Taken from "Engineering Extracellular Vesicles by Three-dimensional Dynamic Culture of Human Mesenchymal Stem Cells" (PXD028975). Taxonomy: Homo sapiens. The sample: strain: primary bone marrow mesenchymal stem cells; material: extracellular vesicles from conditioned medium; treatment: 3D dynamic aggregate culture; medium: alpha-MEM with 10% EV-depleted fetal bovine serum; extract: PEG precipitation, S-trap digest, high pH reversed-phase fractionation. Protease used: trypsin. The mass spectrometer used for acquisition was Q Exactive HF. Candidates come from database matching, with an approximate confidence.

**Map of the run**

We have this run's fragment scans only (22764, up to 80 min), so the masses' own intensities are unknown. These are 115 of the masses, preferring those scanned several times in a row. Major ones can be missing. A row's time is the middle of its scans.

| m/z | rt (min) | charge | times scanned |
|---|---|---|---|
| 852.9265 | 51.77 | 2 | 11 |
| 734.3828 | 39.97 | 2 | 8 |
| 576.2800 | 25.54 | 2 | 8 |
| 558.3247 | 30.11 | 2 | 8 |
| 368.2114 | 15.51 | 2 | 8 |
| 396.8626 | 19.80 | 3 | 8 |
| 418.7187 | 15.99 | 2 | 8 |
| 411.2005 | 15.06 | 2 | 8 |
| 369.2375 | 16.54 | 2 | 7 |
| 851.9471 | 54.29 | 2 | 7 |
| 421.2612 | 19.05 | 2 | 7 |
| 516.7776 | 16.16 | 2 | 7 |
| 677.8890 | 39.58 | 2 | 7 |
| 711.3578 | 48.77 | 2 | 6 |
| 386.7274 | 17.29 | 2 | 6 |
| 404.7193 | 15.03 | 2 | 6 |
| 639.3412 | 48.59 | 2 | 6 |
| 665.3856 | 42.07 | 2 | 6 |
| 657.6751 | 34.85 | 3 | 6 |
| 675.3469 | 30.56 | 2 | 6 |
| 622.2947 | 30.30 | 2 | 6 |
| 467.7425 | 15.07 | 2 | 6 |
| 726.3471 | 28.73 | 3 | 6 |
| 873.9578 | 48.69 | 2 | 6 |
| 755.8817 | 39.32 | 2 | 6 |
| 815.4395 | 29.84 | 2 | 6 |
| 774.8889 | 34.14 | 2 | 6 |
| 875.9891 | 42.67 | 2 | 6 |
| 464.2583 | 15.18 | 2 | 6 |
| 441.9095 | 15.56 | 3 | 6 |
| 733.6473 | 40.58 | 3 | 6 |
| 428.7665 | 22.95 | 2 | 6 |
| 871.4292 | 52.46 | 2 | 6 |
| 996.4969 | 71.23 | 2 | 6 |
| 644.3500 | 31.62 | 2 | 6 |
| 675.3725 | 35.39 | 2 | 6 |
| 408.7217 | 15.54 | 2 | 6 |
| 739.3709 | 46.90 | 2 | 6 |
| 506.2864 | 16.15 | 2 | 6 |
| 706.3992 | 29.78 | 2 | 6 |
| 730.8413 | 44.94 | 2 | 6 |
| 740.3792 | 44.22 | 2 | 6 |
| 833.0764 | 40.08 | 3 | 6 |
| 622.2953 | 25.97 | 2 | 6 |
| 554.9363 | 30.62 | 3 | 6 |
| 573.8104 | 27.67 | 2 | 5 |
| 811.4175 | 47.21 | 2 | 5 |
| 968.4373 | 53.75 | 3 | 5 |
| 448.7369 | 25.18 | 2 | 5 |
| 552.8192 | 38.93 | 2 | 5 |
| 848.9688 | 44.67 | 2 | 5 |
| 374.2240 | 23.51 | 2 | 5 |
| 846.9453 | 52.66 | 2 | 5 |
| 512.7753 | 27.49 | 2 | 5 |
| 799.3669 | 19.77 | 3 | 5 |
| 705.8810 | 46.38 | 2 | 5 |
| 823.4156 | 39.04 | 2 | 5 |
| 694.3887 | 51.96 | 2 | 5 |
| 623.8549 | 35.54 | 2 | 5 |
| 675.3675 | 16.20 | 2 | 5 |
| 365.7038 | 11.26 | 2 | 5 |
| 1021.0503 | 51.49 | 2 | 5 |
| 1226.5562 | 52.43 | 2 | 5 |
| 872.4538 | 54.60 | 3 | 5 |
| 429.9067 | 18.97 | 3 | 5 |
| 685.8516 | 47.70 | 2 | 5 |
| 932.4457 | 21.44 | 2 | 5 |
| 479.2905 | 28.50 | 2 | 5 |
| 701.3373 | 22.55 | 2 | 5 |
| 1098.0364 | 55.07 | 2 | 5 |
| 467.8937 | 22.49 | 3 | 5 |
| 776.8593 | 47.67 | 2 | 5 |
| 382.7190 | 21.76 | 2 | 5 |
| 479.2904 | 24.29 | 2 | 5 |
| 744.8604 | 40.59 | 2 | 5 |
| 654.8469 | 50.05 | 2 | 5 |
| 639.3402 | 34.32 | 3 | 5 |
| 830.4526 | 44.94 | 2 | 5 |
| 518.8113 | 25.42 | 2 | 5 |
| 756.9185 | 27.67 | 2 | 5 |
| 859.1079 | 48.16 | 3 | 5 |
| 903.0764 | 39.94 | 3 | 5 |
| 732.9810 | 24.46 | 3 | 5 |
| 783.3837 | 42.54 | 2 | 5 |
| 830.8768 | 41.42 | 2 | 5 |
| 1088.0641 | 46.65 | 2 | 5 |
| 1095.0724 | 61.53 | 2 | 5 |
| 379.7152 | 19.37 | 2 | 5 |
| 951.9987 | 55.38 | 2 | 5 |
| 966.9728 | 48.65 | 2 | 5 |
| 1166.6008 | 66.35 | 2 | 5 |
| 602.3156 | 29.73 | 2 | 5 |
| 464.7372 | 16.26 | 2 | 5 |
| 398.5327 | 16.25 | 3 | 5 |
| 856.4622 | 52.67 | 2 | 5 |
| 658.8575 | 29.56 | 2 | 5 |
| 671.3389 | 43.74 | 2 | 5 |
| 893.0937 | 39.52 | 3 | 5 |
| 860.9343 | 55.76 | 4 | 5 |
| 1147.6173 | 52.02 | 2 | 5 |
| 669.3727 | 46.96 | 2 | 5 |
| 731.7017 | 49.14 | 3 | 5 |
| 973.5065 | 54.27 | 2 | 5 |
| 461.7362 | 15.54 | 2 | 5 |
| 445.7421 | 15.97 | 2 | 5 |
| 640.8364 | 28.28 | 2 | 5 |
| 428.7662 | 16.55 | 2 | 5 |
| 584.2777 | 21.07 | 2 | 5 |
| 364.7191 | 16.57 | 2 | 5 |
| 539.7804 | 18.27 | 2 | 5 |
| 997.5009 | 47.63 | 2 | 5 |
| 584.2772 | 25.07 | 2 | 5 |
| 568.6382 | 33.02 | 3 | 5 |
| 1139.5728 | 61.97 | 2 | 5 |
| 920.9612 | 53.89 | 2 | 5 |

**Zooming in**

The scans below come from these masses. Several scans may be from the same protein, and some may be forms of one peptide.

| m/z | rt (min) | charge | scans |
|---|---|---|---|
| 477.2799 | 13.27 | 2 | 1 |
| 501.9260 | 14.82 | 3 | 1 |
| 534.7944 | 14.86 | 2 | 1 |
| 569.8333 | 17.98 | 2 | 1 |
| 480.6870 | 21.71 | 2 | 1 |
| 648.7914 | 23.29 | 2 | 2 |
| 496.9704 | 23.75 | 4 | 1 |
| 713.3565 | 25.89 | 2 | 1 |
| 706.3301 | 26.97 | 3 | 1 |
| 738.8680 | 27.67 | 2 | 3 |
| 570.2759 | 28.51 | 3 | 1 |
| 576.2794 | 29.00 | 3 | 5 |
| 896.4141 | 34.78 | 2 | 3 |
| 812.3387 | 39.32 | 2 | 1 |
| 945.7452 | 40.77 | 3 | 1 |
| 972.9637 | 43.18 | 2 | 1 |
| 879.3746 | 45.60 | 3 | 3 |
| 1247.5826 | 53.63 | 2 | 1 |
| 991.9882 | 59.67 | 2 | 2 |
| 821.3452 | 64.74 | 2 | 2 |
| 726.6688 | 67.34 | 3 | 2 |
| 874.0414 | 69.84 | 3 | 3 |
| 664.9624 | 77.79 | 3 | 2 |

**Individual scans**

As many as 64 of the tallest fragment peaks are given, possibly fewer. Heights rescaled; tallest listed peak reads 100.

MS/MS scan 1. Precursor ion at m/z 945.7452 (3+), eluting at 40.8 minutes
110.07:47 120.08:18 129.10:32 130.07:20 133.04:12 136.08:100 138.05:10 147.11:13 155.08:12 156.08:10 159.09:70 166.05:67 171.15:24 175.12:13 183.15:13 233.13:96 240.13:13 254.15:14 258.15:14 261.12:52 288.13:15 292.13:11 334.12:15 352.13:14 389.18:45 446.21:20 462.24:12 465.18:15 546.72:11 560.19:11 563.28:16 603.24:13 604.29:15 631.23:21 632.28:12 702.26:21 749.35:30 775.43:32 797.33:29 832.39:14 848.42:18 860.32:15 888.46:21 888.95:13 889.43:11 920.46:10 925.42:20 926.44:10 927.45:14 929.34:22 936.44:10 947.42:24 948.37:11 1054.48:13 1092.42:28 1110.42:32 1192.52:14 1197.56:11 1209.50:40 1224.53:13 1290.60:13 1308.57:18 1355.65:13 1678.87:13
Fragment matches: [(166.05, "y1"), (352.13, "y2"), (797.33, "y6"), (925.42, "y7"), (1054.48, "y8"), (560.19, "b4"), (631.23, "b5"), (702.26, "b6"), (860.32, "b8"), (1110.42, "b10"), (1209.50, "b11"), (1308.57, "b12"), (288.13, "y2-CH4SO"), (334.12, "y2-H2O"), (929.34, "b9-H2O"), (465.18, "b9-H2O^2"), (1092.42, "b10-H2O"), (546.72, "b10-H2O^2"), (133.04, "a1"), (603.24, "a5"), (233.13, "PY-CO internal"), (240.13, "EK-H2O internal"), (258.15, "EK internal"), (261.12, "PY internal"), (389.18, "PYQ internal"), (632.28, "PYQGW internal"), (110.07, "Imm-H"), (120.08, "Imm-F"), (136.08, "Imm-Y"), (159.09, "Imm-W")]
Interpretation: C(cam)FDHAAGTSYVVGETWEKPYQGWM(ox) - 98%

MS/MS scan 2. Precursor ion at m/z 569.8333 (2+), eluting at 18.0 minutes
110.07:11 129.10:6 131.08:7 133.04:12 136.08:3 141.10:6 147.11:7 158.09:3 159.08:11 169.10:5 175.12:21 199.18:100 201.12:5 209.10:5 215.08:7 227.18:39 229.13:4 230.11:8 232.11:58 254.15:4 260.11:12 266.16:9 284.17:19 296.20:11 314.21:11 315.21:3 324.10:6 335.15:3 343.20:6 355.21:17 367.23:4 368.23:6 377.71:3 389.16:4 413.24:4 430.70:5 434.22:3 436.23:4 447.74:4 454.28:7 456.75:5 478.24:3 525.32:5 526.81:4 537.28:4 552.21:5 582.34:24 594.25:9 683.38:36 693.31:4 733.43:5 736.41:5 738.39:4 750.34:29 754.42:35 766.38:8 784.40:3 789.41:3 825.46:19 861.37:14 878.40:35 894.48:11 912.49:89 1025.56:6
Fragment matches: no assignments
Interpretation: unidentified

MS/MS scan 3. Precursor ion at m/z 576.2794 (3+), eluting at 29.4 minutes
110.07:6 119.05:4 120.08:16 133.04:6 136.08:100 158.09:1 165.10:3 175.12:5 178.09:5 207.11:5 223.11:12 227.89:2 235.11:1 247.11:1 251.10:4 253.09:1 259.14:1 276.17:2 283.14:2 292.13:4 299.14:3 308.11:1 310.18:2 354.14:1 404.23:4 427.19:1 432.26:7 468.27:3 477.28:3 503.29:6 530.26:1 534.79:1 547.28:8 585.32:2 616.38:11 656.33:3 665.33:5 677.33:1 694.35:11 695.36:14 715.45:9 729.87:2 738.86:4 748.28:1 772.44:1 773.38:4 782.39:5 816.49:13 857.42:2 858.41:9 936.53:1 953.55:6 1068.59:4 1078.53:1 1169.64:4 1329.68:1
Fragment matches: [(175.12, "y1"), (276.17, "y2"), (404.23, "y3"), (503.29, "y4"), (616.38, "y5"), (715.45, "y6"), (816.49, "y7"), (953.55, "y8"), (477.28, "y8^2"), (1068.59, "y9"), (534.79, "y9^2"), (1169.64, "y10"), (585.32, "y10^2"), (1329.68, "y11"), (665.33, "y11^2"), (738.86, "y12^2"), (782.39, "y13^2"), (251.10, "b2"), (158.09, "y1-NH3"), (259.14, "y2-NH3"), (936.53, "y8-NH3"), (468.27, "y8-H2O^2"), (656.33, "y11-H2O^2"), (729.87, "y12-H2O^2"), (773.38, "y13-H2O^2"), (223.11, "a2"), (207.11, "SF-CO internal"), (235.11, "SF internal"), (253.09, "DH internal"), (308.11, "FC(cam) internal"), (354.14, "TDH internal"), (110.07, "Imm-H"), (120.08, "Imm-F"), (133.04, "Imm-C(cam)"), (136.08, "Imm-Y")]
Interpretation: YSFC(cam)TDHTVLVQTR - 99%

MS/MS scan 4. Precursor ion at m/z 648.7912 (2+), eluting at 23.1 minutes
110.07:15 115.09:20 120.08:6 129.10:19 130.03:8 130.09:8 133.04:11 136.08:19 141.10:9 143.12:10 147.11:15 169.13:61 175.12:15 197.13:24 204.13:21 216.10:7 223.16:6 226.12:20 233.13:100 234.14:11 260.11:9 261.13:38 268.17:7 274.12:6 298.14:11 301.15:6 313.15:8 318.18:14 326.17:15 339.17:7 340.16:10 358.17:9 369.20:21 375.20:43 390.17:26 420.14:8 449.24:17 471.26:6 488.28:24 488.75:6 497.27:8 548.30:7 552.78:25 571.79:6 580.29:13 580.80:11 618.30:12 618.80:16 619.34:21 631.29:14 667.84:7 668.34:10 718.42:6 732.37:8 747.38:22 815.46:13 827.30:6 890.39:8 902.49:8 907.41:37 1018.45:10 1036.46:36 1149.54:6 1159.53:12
Fragment matches: [(147.11, "y1"), (204.13, "y2"), (318.18, "y3"), (375.20, "y4"), (488.28, "y5"), (747.38, "y7"), (907.41, "y8"), (1036.46, "y9"), (1149.54, "y10"), (261.13, "b2"), (390.17, "b3"), (129.10, "y1-H2O"), (130.09, "y1-NH3"), (301.15, "y3-NH3"), (358.17, "y4-NH3"), (471.26, "y5-NH3"), (631.29, "y6-NH3"), (890.39, "y8-NH3"), (1018.45, "y9-H2O"), (197.13, "b2-CH4SO"), (326.17, "b3-CH4SO"), (233.13, "a2"), (260.11, "C(cam)V internal"), (274.12, "C(cam)L internal"), (420.14, "C(cam)VC(cam) internal"), (133.04, "Imm-C(cam)"), (234.14, "a2 isotope")]
Interpretation: M(ox)LEC(cam)VC(cam)LGNGK - 99%

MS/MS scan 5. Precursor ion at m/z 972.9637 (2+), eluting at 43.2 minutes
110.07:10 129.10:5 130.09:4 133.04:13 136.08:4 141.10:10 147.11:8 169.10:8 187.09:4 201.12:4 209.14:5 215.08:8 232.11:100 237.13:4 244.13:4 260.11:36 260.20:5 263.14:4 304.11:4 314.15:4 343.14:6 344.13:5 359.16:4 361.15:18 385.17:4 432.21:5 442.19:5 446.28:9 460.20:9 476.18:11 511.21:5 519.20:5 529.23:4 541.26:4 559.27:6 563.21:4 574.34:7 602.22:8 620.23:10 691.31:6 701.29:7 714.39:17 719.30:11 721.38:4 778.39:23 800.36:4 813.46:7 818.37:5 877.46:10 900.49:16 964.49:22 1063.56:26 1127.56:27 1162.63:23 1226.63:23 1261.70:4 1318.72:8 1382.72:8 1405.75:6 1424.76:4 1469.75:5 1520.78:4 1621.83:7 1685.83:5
Fragment matches: [(147.11, "y1"), (260.20, "y2"), (446.28, "y3"), (574.34, "y4"), (721.38, "y5"), (778.39, "y6"), (877.46, "y7"), (964.49, "y8"), (1127.56, "y9"), (1226.63, "y10"), (1382.72, "y12"), (1469.75, "y13"), (1685.83, "y15"), (260.11, "b2"), (361.15, "b3"), (476.18, "b4"), (563.21, "b5"), (620.23, "b6"), (719.30, "b7"), (818.37, "b8"), (129.10, "y1-H2O"), (130.09, "y1-NH3"), (714.39, "y6-CH4SO"), (813.46, "y7-CH4SO"), (900.49, "y8-CH4SO"), (1063.56, "y9-CH4SO"), (1162.63, "y10-CH4SO"), (1261.70, "y11-CH4SO"), (1318.72, "y12-CH4SO"), (1405.75, "y13-CH4SO"), (1520.78, "y14-CH4SO"), (1621.83, "y15-CH4SO"), (602.22, "b6-H2O"), (701.29, "b7-H2O"), (800.36, "b8-H2O"), (133.04, "a1"), (232.11, "a2"), (691.31, "a7"), (201.12, "VT internal"), (244.13, "SGV internal"), (263.14, "VY internal"), (304.11, "TDS internal"), (359.16, "DSGV internal"), (519.20, "GM(ox)QW internal"), (136.08, "Imm-Y")]
Interpretation: C(cam)VTDSGVVYSVGM(ox)QWLK - 99%

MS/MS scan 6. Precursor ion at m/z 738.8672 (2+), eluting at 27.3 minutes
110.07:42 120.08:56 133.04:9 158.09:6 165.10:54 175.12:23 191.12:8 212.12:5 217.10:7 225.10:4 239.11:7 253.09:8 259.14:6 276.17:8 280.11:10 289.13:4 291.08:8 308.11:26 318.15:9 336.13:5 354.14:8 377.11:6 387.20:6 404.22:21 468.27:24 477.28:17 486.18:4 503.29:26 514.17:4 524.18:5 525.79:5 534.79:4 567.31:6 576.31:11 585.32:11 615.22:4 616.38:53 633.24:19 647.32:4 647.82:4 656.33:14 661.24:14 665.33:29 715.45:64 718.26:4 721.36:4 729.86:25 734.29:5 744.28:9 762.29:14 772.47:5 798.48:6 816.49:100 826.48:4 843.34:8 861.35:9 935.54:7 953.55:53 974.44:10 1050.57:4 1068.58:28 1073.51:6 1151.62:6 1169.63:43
Compared with scan 3, this peptide measures about 250.10 Da lighter. The peaks in common include that scan's y7, y8, y8^2, y9, y9^2, y10, y10^2 and y11^2.
Fragment matches: [(175.12, "y1"), (276.17, "y2"), (404.22, "y3"), (503.29, "y4"), (616.38, "y5"), (715.45, "y6"), (816.49, "y7"), (953.55, "y8"), (477.28, "y8^2"), (1068.58, "y9"), (534.79, "y9^2"), (1169.63, "y10"), (585.32, "y10^2"), (665.33, "y11^2"), (308.11, "b2"), (524.18, "b4"), (661.24, "b5"), (762.29, "b6"), (861.35, "b7"), (974.44, "b8"), (1073.51, "b9"), (158.09, "y1-NH3"), (259.14, "y2-NH3"), (387.20, "y3-NH3"), (798.48, "y7-H2O"), (935.54, "y8-H2O"), (468.27, "y8-H2O^2"), (1050.57, "y9-H2O"), (525.79, "y9-H2O^2"), (1151.62, "y10-H2O"), (576.31, "y10-H2O^2"), (656.33, "y11-H2O^2"), (744.28, "b6-H2O"), (843.34, "b7-H2O"), (280.11, "a2"), (633.24, "a5"), (734.29, "a6"), (729.86, "precursor-H2O^2"), (225.10, "DH-CO internal"), (239.11, "HT internal"), (253.09, "DH internal"), (336.13, "TDH-H2O internal"), (354.14, "TDH internal"), (377.11, "C(cam)TD internal"), (514.17, "C(cam)TDH internal"), (110.07, "Imm-H"), (120.08, "Imm-F"), (133.04, "Imm-C(cam)")]
Interpretation: FC(cam)TDHTVLVQTR - 99%

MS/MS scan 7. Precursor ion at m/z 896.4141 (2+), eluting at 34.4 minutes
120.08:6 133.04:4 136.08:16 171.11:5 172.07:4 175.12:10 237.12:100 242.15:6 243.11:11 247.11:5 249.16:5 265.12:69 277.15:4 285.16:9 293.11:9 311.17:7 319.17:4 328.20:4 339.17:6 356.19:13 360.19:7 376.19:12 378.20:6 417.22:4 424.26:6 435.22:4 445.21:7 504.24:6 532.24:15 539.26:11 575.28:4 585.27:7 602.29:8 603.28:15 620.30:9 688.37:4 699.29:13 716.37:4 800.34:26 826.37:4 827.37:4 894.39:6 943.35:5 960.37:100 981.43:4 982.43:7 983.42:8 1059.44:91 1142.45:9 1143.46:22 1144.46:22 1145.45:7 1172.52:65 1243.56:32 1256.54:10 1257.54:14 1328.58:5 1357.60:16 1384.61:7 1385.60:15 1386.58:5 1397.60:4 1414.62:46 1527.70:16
Fragment matches: [(175.12, "y1"), (319.17, "y3"), (376.19, "y4"), (539.26, "y5"), (699.29, "y6"), (800.34, "y7"), (960.37, "y8"), (1059.44, "y9"), (1172.52, "y10"), (1243.56, "y11"), (1357.60, "y12"), (1414.62, "y13"), (1527.70, "y14"), (265.12, "b2"), (378.20, "b3"), (435.22, "b4"), (620.30, "b6"), (943.35, "y8-NH3"), (1397.60, "y13-NH3"), (247.11, "b2-H2O"), (360.19, "b3-H2O"), (532.24, "b5-NH3"), (602.29, "b6-H2O"), (603.28, "b6-NH3"), (237.12, "a2"), (171.11, "LG internal"), (172.07, "GN internal"), (243.11, "GNA internal"), (249.16, "YL-CO internal"), (277.15, "YL internal"), (285.16, "LGN internal"), (356.19, "LGNA internal"), (133.04, "Imm-C(cam)"), (136.08, "Imm-Y")]
Interpretation: TYLGNALVC(cam)TC(cam)YGGSR - 99%

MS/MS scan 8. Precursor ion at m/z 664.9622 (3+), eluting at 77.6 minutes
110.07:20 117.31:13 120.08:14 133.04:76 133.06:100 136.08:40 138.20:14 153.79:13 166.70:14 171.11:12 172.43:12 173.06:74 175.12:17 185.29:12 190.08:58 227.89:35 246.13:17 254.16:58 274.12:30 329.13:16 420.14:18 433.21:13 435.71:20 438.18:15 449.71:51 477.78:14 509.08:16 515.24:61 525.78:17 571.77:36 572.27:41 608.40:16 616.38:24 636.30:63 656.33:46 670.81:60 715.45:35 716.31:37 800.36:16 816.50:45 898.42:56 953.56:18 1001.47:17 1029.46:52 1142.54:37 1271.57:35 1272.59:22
Fragment matches: [(133.06, "y1"), (190.08, "y2"), (254.16, "b2"), (898.42, "b8"), (449.71, "b8^2"), (1029.46, "b9"), (515.24, "b9^2"), (1142.54, "b10"), (571.77, "b10^2"), (1271.57, "b11"), (636.30, "b11^2"), (716.31, "b12^2"), (173.06, "y2-NH3"), (171.11, "LG internal"), (110.07, "Imm-H"), (133.04, "Imm-C(cam)"), (136.08, "Imm-Y"), (572.27, "b10^2 isotope")]
Interpretation: RPHETGGYMLEC(cam)VC(cam)LGN - 99%

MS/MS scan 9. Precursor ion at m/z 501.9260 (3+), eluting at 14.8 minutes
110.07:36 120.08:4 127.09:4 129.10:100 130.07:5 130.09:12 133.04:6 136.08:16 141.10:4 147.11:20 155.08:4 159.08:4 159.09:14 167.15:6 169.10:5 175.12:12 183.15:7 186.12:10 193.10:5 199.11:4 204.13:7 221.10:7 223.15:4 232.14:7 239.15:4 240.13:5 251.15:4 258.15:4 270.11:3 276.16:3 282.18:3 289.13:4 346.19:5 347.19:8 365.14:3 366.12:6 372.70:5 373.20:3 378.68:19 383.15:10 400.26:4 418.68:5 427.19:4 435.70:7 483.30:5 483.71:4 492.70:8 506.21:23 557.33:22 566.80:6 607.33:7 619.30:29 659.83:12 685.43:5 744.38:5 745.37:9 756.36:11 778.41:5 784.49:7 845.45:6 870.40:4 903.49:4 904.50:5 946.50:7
Fragment matches: [(147.11, "y1"), (276.16, "y2"), (347.19, "y3"), (557.33, "y5"), (685.43, "y6"), (845.45, "y7"), (946.50, "y8"), (566.80, "y9^2"), (659.83, "y11^2"), (186.12, "b2"), (129.10, "y1-H2O"), (130.09, "y1-NH3"), (258.15, "y2-H2O"), (130.07, "y2-NH3^2"), (169.10, "b2-NH3"), (282.18, "PIA internal"), (133.04, "Imm-C(cam)"), (159.09, "Imm-W")]
Interpretation: GKGEWTC(cam)KPIAEK - 99%

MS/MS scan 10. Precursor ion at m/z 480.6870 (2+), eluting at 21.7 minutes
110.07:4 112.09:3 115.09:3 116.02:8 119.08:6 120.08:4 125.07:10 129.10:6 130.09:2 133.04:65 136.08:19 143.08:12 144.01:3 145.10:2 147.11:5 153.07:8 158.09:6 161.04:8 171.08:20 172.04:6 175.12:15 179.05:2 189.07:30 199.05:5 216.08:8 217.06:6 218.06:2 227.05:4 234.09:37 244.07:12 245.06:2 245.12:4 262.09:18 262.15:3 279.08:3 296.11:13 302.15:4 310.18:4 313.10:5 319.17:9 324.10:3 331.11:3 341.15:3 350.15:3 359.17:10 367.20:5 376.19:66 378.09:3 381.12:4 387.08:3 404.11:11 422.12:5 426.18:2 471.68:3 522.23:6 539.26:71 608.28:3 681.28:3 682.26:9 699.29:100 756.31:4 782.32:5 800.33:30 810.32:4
Against scan 7, the neutral mass is about 831.45 Da lighter. Shared peaks include that scan's y1, y3, y4, y5, y6 and y7.
Fragment matches: [(175.12, "y1"), (262.15, "y2"), (319.17, "y3"), (376.19, "y4"), (539.26, "y5"), (699.29, "y6"), (350.15, "y6^2"), (800.33, "y7"), (262.09, "b2"), (422.12, "b3"), (158.09, "y1-NH3"), (245.12, "y2-NH3"), (302.15, "y3-NH3"), (359.17, "y4-NH3"), (522.23, "y5-NH3"), (681.28, "y6-H2O"), (682.26, "y6-NH3"), (782.32, "y7-H2O"), (244.07, "b2-H2O"), (404.11, "b3-H2O"), (133.04, "a1"), (234.09, "a2"), (471.68, "precursor-H2O^2"), (296.11, "C(cam)Y-CO internal"), (324.10, "C(cam)Y internal"), (381.12, "C(cam)YG internal"), (112.09, "Imm-R-NH3"), (136.08, "Imm-Y")]
Interpretation: C(cam)TC(cam)YGGSR - 99%

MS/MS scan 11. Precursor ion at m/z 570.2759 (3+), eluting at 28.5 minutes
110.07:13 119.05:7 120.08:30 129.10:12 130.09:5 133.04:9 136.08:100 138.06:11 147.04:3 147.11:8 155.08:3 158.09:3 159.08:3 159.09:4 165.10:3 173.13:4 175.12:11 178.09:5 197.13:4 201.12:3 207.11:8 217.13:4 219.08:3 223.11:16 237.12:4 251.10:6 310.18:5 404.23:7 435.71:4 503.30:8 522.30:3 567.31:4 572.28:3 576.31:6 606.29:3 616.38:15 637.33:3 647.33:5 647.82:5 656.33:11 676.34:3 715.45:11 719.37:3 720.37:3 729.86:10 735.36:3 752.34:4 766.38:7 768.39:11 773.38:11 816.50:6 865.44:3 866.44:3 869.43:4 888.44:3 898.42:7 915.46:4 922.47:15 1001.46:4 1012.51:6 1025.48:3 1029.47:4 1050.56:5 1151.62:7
Against scan 3, the neutral mass is about 18.01 Da lighter. Shared peaks include that scan's b2, y1, y3, y4, y5, y6 and y7. Moved by the same mass, divided by the ion's charge: scan 3's y9 to 1050.56, y10 to 1151.62, y10^2 to 576.31, y11^2 to 656.33, y12^2 to 729.86.
Fragment matches: [(175.12, "y1"), (404.23, "y3"), (503.30, "y4"), (616.38, "y5"), (715.45, "y6"), (816.50, "y7"), (1050.56, "y9"), (1151.62, "y10"), (576.31, "y10^2"), (656.33, "y11^2"), (729.86, "y12^2"), (773.38, "y13^2"), (251.10, "b2"), (158.09, "y1-NH3"), (567.31, "y10-H2O^2"), (647.33, "y11-H2O^2"), (647.82, "y11-NH3^2"), (223.11, "a2"), (173.13, "TV-CO internal"), (201.12, "TV internal"), (110.07, "Imm-H"), (120.08, "Imm-F"), (133.04, "Imm-C(cam)"), (136.08, "Imm-Y")]
Interpretation: YSFC(cam)TD(-h2o)HTVLVQTR - 80% or YSFC(cam)T(-h2o)DHTVLVQTR - 10%
Same sequence; the site is what is uncertain.

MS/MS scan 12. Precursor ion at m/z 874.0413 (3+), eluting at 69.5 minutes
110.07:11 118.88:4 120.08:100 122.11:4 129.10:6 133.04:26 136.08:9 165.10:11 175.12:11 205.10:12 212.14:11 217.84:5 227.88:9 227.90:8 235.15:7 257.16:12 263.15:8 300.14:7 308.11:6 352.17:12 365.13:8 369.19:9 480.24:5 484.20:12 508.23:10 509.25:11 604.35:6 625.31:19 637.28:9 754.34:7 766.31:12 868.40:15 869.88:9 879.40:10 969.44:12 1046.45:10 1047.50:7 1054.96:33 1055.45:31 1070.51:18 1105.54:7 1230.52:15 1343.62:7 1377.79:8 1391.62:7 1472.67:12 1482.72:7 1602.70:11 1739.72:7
Fragment matches: [(175.12, "y1"), (625.31, "y5"), (868.40, "y7"), (969.44, "y8"), (1070.51, "y9"), (1230.52, "y10"), (1343.62, "y11"), (1472.67, "y12"), (869.88, "y14^2"), (1054.96, "y18^2"), (205.10, "b2"), (352.17, "b3"), (1046.45, "y18-NH3^2"), (300.14, "PMA internal"), (308.11, "FC(cam) internal"), (365.13, "GFC(cam) internal"), (508.23, "PMAAH internal"), (637.28, "PMAAHE internal"), (110.07, "Imm-H"), (120.08, "Imm-F"), (133.04, "Imm-C(cam)"), (136.08, "Imm-Y")]
Interpretation: FGFC(cam)PMAAHEEIC(cam)TTNEGVMYR - 99%

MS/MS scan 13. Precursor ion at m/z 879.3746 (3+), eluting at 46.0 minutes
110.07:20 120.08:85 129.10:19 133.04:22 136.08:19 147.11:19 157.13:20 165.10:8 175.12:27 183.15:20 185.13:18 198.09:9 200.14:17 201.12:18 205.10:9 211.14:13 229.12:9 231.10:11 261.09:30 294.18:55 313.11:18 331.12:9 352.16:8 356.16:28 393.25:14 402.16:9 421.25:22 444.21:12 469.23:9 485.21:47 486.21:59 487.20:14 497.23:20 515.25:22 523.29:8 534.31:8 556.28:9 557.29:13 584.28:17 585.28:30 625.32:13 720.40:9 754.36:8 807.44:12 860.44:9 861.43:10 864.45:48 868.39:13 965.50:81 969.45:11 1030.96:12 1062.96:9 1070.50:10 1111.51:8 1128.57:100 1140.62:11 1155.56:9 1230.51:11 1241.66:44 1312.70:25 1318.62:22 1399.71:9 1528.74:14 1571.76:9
Relative to scan 12, this peptide measures about 16.00 Da heavier. The peaks in common include scan 12's b2, b3, y1, y5, y7, y8, y9 and y10. Moved by the same mass, divided by the ion's charge: that scan's y18^2 to 1062.96.
Fragment matches: [(175.12, "y1"), (469.23, "y3"), (625.32, "y5"), (754.36, "y6"), (868.39, "y7"), (969.45, "y8"), (1070.50, "y9"), (1230.51, "y10"), (1062.96, "y18^2"), (205.10, "b2"), (352.16, "b3"), (1030.96, "y18-CH4SO^2"), (110.07, "Imm-H"), (120.08, "Imm-F"), (133.04, "Imm-C(cam)"), (136.08, "Imm-Y")]
Interpretation: FGFC(cam)PM(ox)AAHEEIC(cam)TTNEGVMYR - 99%

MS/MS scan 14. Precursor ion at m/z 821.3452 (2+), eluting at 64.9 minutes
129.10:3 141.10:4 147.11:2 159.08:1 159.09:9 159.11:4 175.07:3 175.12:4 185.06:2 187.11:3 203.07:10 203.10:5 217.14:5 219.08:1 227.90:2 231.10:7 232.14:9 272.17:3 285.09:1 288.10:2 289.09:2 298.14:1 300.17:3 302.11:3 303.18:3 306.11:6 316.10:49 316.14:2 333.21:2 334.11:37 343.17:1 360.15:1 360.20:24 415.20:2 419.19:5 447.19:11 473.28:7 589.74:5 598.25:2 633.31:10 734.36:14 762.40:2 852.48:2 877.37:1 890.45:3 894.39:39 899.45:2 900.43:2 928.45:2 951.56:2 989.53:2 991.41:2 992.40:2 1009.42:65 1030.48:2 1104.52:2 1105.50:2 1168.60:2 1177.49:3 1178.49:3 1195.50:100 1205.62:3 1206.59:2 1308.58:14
Fragment matches: [(175.12, "y1"), (232.14, "y2"), (303.18, "y3"), (360.20, "y4"), (473.28, "y5"), (633.31, "y6"), (734.36, "y7"), (894.39, "y8"), (1009.42, "y9"), (1195.50, "y10"), (598.25, "y10^2"), (1308.58, "y11"), (203.07, "b2"), (334.11, "b3"), (447.19, "b4"), (343.17, "y4-NH3"), (877.37, "y8-NH3"), (991.41, "y9-H2O"), (992.40, "y9-NH3"), (1177.49, "y10-H2O"), (589.74, "y10-NH3^2"), (185.06, "b2-H2O"), (316.10, "b3-H2O"), (175.07, "a2"), (306.11, "a3"), (419.19, "a4"), (219.08, "SM internal"), (272.17, "IW-CO internal"), (300.17, "IW internal"), (302.11, "WD internal"), (415.20, "IWD internal"), (159.09, "Imm-W"), (1178.49, "y10-H2O isotope")]
Interpretation: DSMIWDC(cam)TC(cam)IGAGR - 99%
Probably co-isolated: TEIDKPSQMQVTDVQDNSISVK, charge 3, m/z 821.41; its peaks: y1 147.11, b2 231.10, y3 333.21, y7 762.40, y8 890.45, b8 899.45, b9 1030.48

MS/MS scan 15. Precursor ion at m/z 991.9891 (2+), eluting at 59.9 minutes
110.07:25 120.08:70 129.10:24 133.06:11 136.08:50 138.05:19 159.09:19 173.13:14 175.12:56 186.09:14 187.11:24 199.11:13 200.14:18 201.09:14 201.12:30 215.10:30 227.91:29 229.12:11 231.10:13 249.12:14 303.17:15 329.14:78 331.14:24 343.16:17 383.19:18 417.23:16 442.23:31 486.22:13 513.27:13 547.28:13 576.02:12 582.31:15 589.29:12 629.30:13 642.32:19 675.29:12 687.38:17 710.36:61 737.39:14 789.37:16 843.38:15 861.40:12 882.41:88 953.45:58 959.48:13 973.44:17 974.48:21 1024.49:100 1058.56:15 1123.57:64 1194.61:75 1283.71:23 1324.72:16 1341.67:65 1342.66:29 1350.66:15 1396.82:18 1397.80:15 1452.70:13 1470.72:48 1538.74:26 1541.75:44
Fragment matches: [(175.12, "y1"), (582.31, "y4"), (710.36, "y5"), (882.41, "y7"), (953.45, "y8"), (1024.49, "y9"), (1123.57, "y10"), (1194.61, "y11"), (1341.67, "y12"), (1470.72, "y13"), (1541.75, "y14"), (215.10, "b2"), (329.14, "b3"), (442.23, "b4"), (513.27, "b5"), (642.32, "b6"), (789.37, "b7"), (959.48, "b9"), (589.29, "y11-NH3^2"), (1452.70, "y13-H2O"), (843.38, "b8-NH3"), (187.11, "a2"), (201.09, "AE internal"), (120.08, "Imm-F"), (136.08, "Imm-Y")]
Interpretation: DVNLAEFAVAAGDQMLYR - 99%

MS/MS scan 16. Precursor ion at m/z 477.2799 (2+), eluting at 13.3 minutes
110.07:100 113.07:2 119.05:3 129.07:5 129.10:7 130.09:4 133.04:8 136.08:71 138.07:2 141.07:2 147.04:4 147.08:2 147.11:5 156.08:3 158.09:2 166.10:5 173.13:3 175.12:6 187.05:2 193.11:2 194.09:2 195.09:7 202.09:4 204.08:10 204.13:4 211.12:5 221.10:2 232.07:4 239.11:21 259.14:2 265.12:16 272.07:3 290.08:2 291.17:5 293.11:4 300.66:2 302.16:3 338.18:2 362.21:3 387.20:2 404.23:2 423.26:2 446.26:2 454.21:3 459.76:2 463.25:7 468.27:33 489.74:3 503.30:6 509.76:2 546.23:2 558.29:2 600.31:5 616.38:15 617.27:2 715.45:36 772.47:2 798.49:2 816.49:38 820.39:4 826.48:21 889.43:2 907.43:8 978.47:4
Against scan 6, this peptide measures about 523.17 Da lighter. Shared peaks include scan 6's y1, y3, y4, y5, y6 and y7. Moved by the same mass: that scan's b6 to 239.11 (b2 here), b7 to 338.18 (b3 here).
Fragment matches: [(175.12, "y1"), (404.23, "y3"), (503.30, "y4"), (616.38, "y5"), (715.45, "y6"), (816.49, "y7"), (239.11, "b2"), (338.18, "b3"), (158.09, "y1-NH3"), (259.14, "y2-NH3"), (387.20, "y3-NH3"), (798.49, "y7-H2O"), (221.10, "b2-H2O"), (211.12, "a2"), (468.27, "precursor-H2O^2"), (110.07, "Imm-H")]
Interpretation: HTVLVQTR - 99%

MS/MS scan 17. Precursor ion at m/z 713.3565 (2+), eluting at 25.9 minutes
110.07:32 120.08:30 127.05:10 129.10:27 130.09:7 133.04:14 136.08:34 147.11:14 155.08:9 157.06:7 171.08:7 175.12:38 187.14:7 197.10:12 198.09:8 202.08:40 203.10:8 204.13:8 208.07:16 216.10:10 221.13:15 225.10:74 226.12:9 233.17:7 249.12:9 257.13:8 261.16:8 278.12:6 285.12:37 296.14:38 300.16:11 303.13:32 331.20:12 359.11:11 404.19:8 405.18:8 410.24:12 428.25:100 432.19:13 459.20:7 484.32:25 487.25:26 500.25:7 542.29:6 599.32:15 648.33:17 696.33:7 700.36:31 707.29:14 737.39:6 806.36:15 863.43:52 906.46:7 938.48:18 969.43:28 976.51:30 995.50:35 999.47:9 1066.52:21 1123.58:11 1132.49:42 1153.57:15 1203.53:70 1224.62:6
Fragment matches: [(147.11, "y1"), (331.20, "y3"), (428.25, "y4"), (542.29, "y5"), (599.32, "y6"), (300.16, "y6^2"), (700.36, "y7"), (863.43, "y8"), (976.51, "y9"), (1123.58, "y10"), (1224.62, "y11"), (202.08, "b2"), (303.13, "b3"), (129.10, "y1-H2O"), (130.09, "y1-NH3"), (410.24, "y4-H2O"), (285.12, "b3-H2O"), (432.19, "b4-H2O"), (120.08, "Imm-F"), (136.08, "Imm-Y")]
Interpretation: SNTFLYTGNPPSK - 99%

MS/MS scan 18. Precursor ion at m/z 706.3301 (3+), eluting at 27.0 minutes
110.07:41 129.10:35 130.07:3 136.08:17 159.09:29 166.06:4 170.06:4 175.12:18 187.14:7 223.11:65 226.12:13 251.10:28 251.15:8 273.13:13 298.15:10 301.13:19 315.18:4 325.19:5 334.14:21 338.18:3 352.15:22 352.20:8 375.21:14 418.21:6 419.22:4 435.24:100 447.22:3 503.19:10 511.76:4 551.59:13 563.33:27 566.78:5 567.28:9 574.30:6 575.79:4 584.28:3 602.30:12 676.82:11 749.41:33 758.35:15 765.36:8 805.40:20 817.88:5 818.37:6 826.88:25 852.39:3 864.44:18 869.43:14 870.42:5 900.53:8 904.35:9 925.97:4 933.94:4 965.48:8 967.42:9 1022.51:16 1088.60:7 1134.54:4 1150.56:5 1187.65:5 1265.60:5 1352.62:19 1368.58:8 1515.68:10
Fragment matches: no assignments
Interpretation: no confident match

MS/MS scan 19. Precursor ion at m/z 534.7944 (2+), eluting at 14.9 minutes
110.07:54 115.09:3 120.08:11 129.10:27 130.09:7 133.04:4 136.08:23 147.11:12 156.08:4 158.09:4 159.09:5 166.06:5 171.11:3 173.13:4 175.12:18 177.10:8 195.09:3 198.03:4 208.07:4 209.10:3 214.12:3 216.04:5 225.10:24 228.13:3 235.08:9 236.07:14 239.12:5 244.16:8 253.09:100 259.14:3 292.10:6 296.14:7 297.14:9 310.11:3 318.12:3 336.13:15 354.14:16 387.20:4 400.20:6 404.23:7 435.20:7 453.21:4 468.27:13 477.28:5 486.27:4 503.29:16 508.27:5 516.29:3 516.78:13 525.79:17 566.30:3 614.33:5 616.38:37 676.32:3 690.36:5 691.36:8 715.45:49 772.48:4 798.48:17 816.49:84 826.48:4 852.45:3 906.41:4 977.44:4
Against scan 16, the neutral mass is about 115.03 Da heavier. The peaks in common include scan 16's y1, y3, y4, y5, y6 and y7. Moved by the same mass: scan 16's b2 to 354.14 (b3 here), b3 to 453.21 (b4 here).
Fragment matches: [(175.12, "y1"), (404.23, "y3"), (503.29, "y4"), (616.38, "y5"), (715.45, "y6"), (816.49, "y7"), (477.28, "y8^2"), (253.09, "b2"), (354.14, "b3"), (453.21, "b4"), (566.30, "b5"), (158.09, "y1-NH3"), (259.14, "y2-NH3"), (387.20, "y3-NH3"), (486.27, "y4-NH3"), (798.48, "y7-H2O"), (468.27, "y8-H2O^2"), (235.08, "b2-H2O"), (336.13, "b3-H2O"), (435.20, "b4-H2O"), (225.10, "a2"), (525.79, "precursor-H2O^2"), (228.13, "VQ internal"), (239.12, "HT internal"), (110.07, "Imm-H")]
Interpretation: DHTVLVQTR - 99%

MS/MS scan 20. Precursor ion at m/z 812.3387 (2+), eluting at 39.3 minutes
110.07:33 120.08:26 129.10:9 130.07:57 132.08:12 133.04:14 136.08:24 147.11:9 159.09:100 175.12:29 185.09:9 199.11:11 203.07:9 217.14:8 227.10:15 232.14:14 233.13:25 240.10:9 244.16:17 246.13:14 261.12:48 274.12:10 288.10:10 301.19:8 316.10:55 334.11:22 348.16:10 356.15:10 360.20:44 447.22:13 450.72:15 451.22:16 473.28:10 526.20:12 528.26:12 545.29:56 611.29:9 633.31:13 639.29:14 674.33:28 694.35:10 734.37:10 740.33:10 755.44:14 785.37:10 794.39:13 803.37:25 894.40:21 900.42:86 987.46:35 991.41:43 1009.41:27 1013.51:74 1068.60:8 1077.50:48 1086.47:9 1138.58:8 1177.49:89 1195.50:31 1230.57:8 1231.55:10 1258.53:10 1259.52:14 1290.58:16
Fragment matches: no assignments
Interpretation: no peptide assigned

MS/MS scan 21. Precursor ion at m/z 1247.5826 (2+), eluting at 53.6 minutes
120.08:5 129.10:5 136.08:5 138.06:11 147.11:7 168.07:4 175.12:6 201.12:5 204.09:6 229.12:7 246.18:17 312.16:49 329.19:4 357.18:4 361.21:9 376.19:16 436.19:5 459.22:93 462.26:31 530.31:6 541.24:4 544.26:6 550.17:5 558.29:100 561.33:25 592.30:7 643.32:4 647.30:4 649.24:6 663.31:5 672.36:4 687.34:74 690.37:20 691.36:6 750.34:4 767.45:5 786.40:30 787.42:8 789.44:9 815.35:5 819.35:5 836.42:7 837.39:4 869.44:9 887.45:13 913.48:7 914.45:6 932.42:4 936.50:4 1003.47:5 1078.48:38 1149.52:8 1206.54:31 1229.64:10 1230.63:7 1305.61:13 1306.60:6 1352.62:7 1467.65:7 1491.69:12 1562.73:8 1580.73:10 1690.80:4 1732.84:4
Fragment matches: [(147.11, "y1"), (436.19, "y3"), (663.31, "y6"), (750.34, "y7"), (837.39, "y8"), (1078.48, "y11"), (1149.52, "y12"), (1206.54, "y13"), (1305.61, "y14"), (1491.69, "y15"), (1562.73, "y16"), (1732.84, "y18"), (550.17, "b5"), (649.24, "b6"), (819.35, "b8"), (932.42, "b9"), (1003.47, "b10"), (129.10, "y1-H2O"), (914.45, "y19-H2O^2"), (120.08, "Imm-F")]
Interpretation: DFDDGVLGLAWVGAPSGSSGGIC(cam)EK - 99%
Probably co-isolated: AEGSDVANAVLDGADC(cam)IMLSGETAK, charge 2, m/z 1247.57; its peaks: y6 592.30, b9 815.35, y8 836.42, y13 1352.62, y14 1467.65, y15 1580.73

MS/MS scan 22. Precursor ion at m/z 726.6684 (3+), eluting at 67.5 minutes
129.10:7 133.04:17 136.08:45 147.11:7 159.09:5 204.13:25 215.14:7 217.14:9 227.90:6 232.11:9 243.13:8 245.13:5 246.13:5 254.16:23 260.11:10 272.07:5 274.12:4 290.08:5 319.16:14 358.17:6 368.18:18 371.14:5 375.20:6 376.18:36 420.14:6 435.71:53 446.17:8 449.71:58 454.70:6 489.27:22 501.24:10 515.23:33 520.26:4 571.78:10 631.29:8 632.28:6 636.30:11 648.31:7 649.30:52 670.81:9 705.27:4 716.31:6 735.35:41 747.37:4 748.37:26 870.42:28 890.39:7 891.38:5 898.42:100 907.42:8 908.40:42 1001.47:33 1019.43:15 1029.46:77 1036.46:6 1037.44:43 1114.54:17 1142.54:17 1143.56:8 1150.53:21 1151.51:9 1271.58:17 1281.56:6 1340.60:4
Against scan 8, this peptide measures about 185.12 Da heavier. The peaks in common include scan 8's b8^2, b9, b9^2, b10, b10^2, b11, b11^2 and b12^2. Moved by the same mass: that scan's y2 to 375.20 (y4 here).
Fragment matches: [(147.11, "y1"), (204.13, "y2"), (375.20, "y4"), (648.31, "y6"), (907.42, "y8"), (1036.46, "y9"), (254.16, "b2"), (520.26, "b4"), (735.35, "b7"), (368.18, "b7^2"), (898.42, "b8"), (449.71, "b8^2"), (1029.46, "b9"), (515.23, "b9^2"), (1142.54, "b10"), (571.78, "b10^2"), (1271.58, "b11"), (636.30, "b11^2"), (716.31, "b12^2"), (129.10, "y1-H2O"), (358.17, "y4-NH3"), (631.29, "y6-NH3"), (890.39, "y8-NH3"), (1019.43, "y9-NH3"), (632.28, "y11-NH3^2"), (870.42, "a8"), (1001.47, "a9"), (215.14, "LE-CO internal"), (217.14, "ML-CO internal"), (232.11, "C(cam)V-CO internal"), (243.13, "LE internal"), (245.13, "ML internal"), (246.13, "C(cam)L-CO internal"), (260.11, "C(cam)V internal"), (272.07, "EC(cam)-H2O internal"), (274.12, "C(cam)L internal"), (290.08, "EC(cam) internal"), (420.14, "C(cam)VC(cam) internal"), (133.04, "Imm-C(cam)"), (136.08, "Imm-Y")]
Interpretation: RPHETGGYMLEC(cam)VC(cam)LGNGK - 99%

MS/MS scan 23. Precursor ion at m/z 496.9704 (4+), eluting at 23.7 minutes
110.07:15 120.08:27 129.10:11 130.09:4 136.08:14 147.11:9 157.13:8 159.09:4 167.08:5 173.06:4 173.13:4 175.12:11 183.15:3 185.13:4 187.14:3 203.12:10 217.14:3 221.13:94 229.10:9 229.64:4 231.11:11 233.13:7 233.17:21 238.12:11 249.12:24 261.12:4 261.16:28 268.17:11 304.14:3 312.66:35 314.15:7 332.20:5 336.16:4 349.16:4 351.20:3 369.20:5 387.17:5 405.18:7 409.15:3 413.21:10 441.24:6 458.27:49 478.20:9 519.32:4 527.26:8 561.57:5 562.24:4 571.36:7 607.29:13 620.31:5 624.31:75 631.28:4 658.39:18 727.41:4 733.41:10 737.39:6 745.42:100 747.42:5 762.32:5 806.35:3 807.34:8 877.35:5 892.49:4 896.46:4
Fragment matches: [(175.12, "y1"), (631.28, "y5"), (762.32, "y6"), (877.35, "y7"), (110.07, "Imm-H"), (159.09, "Imm-W")]
Interpretation: IGDQWDKQHDMGHMMR - 90%

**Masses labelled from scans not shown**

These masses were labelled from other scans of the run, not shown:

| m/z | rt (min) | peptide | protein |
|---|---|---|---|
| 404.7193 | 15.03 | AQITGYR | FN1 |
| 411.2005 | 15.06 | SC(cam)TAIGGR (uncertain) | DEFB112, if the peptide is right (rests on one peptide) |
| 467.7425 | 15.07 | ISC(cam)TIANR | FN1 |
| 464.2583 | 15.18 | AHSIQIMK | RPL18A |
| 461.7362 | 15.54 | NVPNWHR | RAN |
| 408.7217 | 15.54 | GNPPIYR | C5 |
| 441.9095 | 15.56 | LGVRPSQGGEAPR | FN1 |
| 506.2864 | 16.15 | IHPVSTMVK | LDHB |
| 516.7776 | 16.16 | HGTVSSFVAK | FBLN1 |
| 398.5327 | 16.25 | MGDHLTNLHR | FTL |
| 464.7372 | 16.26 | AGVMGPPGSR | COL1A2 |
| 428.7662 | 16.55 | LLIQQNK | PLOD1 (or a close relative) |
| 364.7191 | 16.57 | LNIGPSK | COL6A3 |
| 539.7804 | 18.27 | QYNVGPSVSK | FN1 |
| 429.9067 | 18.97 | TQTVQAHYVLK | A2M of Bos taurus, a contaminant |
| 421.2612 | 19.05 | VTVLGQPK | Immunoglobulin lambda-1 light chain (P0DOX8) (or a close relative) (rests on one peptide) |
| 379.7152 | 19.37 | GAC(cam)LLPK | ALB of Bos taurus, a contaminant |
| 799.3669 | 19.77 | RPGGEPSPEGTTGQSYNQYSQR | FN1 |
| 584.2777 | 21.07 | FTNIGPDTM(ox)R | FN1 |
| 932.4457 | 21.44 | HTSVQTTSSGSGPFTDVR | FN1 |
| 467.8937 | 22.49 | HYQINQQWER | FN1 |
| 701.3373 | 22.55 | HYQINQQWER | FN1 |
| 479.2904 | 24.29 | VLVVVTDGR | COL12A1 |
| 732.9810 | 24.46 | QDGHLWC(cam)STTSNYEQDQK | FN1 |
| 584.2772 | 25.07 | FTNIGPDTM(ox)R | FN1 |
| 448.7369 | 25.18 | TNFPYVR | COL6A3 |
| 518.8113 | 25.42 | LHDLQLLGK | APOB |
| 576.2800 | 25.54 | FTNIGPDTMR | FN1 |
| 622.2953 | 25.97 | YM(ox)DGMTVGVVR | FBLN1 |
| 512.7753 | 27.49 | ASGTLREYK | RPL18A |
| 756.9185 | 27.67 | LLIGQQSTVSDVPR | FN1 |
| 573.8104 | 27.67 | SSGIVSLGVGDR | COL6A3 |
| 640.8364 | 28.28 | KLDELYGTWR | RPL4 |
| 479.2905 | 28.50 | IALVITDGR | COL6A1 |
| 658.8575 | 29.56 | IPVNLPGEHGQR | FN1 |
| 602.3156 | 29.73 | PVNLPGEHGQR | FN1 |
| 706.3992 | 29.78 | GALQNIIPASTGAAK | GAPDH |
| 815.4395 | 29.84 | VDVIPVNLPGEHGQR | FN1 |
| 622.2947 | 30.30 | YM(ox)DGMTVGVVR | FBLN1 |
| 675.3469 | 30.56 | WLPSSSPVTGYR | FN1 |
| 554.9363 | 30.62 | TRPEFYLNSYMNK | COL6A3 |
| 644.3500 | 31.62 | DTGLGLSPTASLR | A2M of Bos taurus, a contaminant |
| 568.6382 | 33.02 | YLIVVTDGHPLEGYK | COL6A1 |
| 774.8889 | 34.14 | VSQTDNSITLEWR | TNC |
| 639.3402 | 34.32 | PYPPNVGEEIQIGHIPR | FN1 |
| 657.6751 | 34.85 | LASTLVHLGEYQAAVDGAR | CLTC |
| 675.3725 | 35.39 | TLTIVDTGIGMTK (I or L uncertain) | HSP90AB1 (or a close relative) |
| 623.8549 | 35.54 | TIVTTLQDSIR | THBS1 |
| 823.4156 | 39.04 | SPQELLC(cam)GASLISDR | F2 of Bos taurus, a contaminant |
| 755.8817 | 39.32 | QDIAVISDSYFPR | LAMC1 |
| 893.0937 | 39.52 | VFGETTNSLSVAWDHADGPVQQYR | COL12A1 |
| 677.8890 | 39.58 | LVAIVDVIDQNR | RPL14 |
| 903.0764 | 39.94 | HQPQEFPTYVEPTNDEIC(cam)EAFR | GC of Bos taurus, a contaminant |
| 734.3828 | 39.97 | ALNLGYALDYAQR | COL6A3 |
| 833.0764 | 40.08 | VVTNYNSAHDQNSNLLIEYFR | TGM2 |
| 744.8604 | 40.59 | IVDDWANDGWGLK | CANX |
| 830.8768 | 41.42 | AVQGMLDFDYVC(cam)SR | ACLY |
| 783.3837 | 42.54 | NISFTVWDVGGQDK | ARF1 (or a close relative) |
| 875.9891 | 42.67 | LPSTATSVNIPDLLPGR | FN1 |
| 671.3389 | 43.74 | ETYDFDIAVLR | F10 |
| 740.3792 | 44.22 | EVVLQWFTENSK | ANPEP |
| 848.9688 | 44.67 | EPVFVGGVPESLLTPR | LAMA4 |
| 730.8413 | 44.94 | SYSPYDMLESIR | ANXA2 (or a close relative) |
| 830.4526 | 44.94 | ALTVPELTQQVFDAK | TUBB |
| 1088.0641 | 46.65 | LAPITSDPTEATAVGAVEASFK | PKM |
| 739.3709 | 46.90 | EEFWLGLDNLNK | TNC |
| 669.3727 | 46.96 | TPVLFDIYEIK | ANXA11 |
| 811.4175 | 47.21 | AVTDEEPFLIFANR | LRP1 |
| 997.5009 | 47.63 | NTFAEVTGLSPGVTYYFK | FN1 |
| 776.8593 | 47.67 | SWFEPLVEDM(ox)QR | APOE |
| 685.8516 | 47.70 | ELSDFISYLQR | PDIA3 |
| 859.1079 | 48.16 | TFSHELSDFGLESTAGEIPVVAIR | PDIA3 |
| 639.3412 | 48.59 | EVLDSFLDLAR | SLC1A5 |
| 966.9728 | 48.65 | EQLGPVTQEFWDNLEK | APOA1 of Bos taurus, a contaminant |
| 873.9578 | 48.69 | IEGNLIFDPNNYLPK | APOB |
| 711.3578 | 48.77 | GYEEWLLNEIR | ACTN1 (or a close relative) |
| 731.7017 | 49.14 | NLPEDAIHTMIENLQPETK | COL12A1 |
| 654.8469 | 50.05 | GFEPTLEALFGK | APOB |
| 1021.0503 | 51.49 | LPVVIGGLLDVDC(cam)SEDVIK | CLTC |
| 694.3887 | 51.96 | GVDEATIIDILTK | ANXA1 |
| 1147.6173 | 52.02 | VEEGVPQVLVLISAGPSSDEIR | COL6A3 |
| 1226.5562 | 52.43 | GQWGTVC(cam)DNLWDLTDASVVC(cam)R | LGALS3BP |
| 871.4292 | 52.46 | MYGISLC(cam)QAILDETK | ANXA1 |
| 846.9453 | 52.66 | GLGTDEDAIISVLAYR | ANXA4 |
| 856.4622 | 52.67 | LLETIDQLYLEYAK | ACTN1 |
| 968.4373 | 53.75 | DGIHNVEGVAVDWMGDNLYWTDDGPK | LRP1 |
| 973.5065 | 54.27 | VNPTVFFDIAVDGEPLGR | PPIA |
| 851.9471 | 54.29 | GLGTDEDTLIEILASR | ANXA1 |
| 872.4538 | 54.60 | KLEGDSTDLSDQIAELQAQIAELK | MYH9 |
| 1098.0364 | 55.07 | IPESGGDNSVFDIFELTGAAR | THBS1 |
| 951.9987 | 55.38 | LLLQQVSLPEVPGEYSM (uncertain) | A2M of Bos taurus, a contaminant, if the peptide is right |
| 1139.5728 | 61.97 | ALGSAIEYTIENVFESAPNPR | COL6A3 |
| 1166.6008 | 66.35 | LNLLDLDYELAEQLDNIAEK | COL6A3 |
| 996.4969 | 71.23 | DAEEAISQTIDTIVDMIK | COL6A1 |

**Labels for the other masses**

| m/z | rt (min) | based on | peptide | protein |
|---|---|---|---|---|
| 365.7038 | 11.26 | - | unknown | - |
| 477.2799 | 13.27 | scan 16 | HTVLVQTR | FN1 |
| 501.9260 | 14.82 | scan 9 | GKGEWTC(cam)KPIAEK | FN1 |
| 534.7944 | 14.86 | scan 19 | DHTVLVQTR | FN1 |
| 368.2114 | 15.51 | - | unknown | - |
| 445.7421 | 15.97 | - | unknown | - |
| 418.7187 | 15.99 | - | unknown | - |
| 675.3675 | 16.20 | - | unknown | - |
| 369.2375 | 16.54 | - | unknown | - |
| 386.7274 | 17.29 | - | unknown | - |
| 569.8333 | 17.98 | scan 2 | unknown | - |
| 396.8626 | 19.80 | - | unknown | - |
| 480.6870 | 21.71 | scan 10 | C(cam)TC(cam)YGGSR | FN1 |
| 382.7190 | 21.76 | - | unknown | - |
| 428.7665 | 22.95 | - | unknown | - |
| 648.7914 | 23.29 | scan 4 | M(ox)LEC(cam)VC(cam)LGNGK | FN1 |
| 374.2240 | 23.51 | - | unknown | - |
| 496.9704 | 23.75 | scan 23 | IGDQWDKQHDMGHMMR | FN1 |
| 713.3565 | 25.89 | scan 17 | SNTFLYTGNPPSK | NT5E |
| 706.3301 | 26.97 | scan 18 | unknown | - |
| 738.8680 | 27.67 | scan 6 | FC(cam)TDHTVLVQTR | FN1 |
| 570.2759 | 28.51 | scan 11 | YSFC(cam)TD(-h2o)HTVLVQTR (site uncertain) | FN1 |
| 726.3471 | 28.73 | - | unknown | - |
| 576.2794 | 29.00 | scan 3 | YSFC(cam)TDHTVLVQTR | FN1 |
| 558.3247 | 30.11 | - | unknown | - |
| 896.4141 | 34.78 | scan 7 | TYLGNALVC(cam)TC(cam)YGGSR | FN1 |
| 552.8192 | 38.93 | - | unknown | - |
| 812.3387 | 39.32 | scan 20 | unknown | - |
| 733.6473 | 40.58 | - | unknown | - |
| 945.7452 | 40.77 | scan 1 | C(cam)FDHAAGTSYVVGETWEKPYQGWM(ox) | FN1 |
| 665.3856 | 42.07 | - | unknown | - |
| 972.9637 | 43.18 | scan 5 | C(cam)VTDSGVVYSVGM(ox)QWLK | FN1 |
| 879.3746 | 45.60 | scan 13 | FGFC(cam)PM(ox)AAHEEIC(cam)TTNEGVMYR | FN1 |
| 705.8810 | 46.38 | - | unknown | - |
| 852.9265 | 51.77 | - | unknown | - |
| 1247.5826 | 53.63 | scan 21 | DFDDGVLGLAWVGAPSGSSGGIC(cam)EK | ADAM10 |
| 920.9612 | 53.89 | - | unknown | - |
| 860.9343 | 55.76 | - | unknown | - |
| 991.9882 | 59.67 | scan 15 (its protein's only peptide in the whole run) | DVNLAEFAVAAGDQMLYR | MXRA8 (rests on one peptide) |
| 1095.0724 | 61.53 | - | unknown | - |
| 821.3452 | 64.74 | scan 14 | DSMIWDC(cam)TC(cam)IGAGR | FN1 |
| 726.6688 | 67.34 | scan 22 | RPHETGGYMLEC(cam)VC(cam)LGNGK | FN1 |
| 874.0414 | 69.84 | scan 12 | FGFC(cam)PMAAHEEIC(cam)TTNEGVMYR | FN1 |
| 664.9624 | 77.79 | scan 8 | RPHETGGYMLEC(cam)VC(cam)LGN | FN1 |

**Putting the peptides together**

- Scans 1, 3, 4, 5, 6, 7, 8, 9, 10, 11, 12, 13, 14, 16, 19, 22 and 23: 15 peptides of Fibronectin (FN1, P02751). These scans cover residues 68-83, 117-130, 156-209, 308-324, 398-411 and 458-495 of its 2477 residues.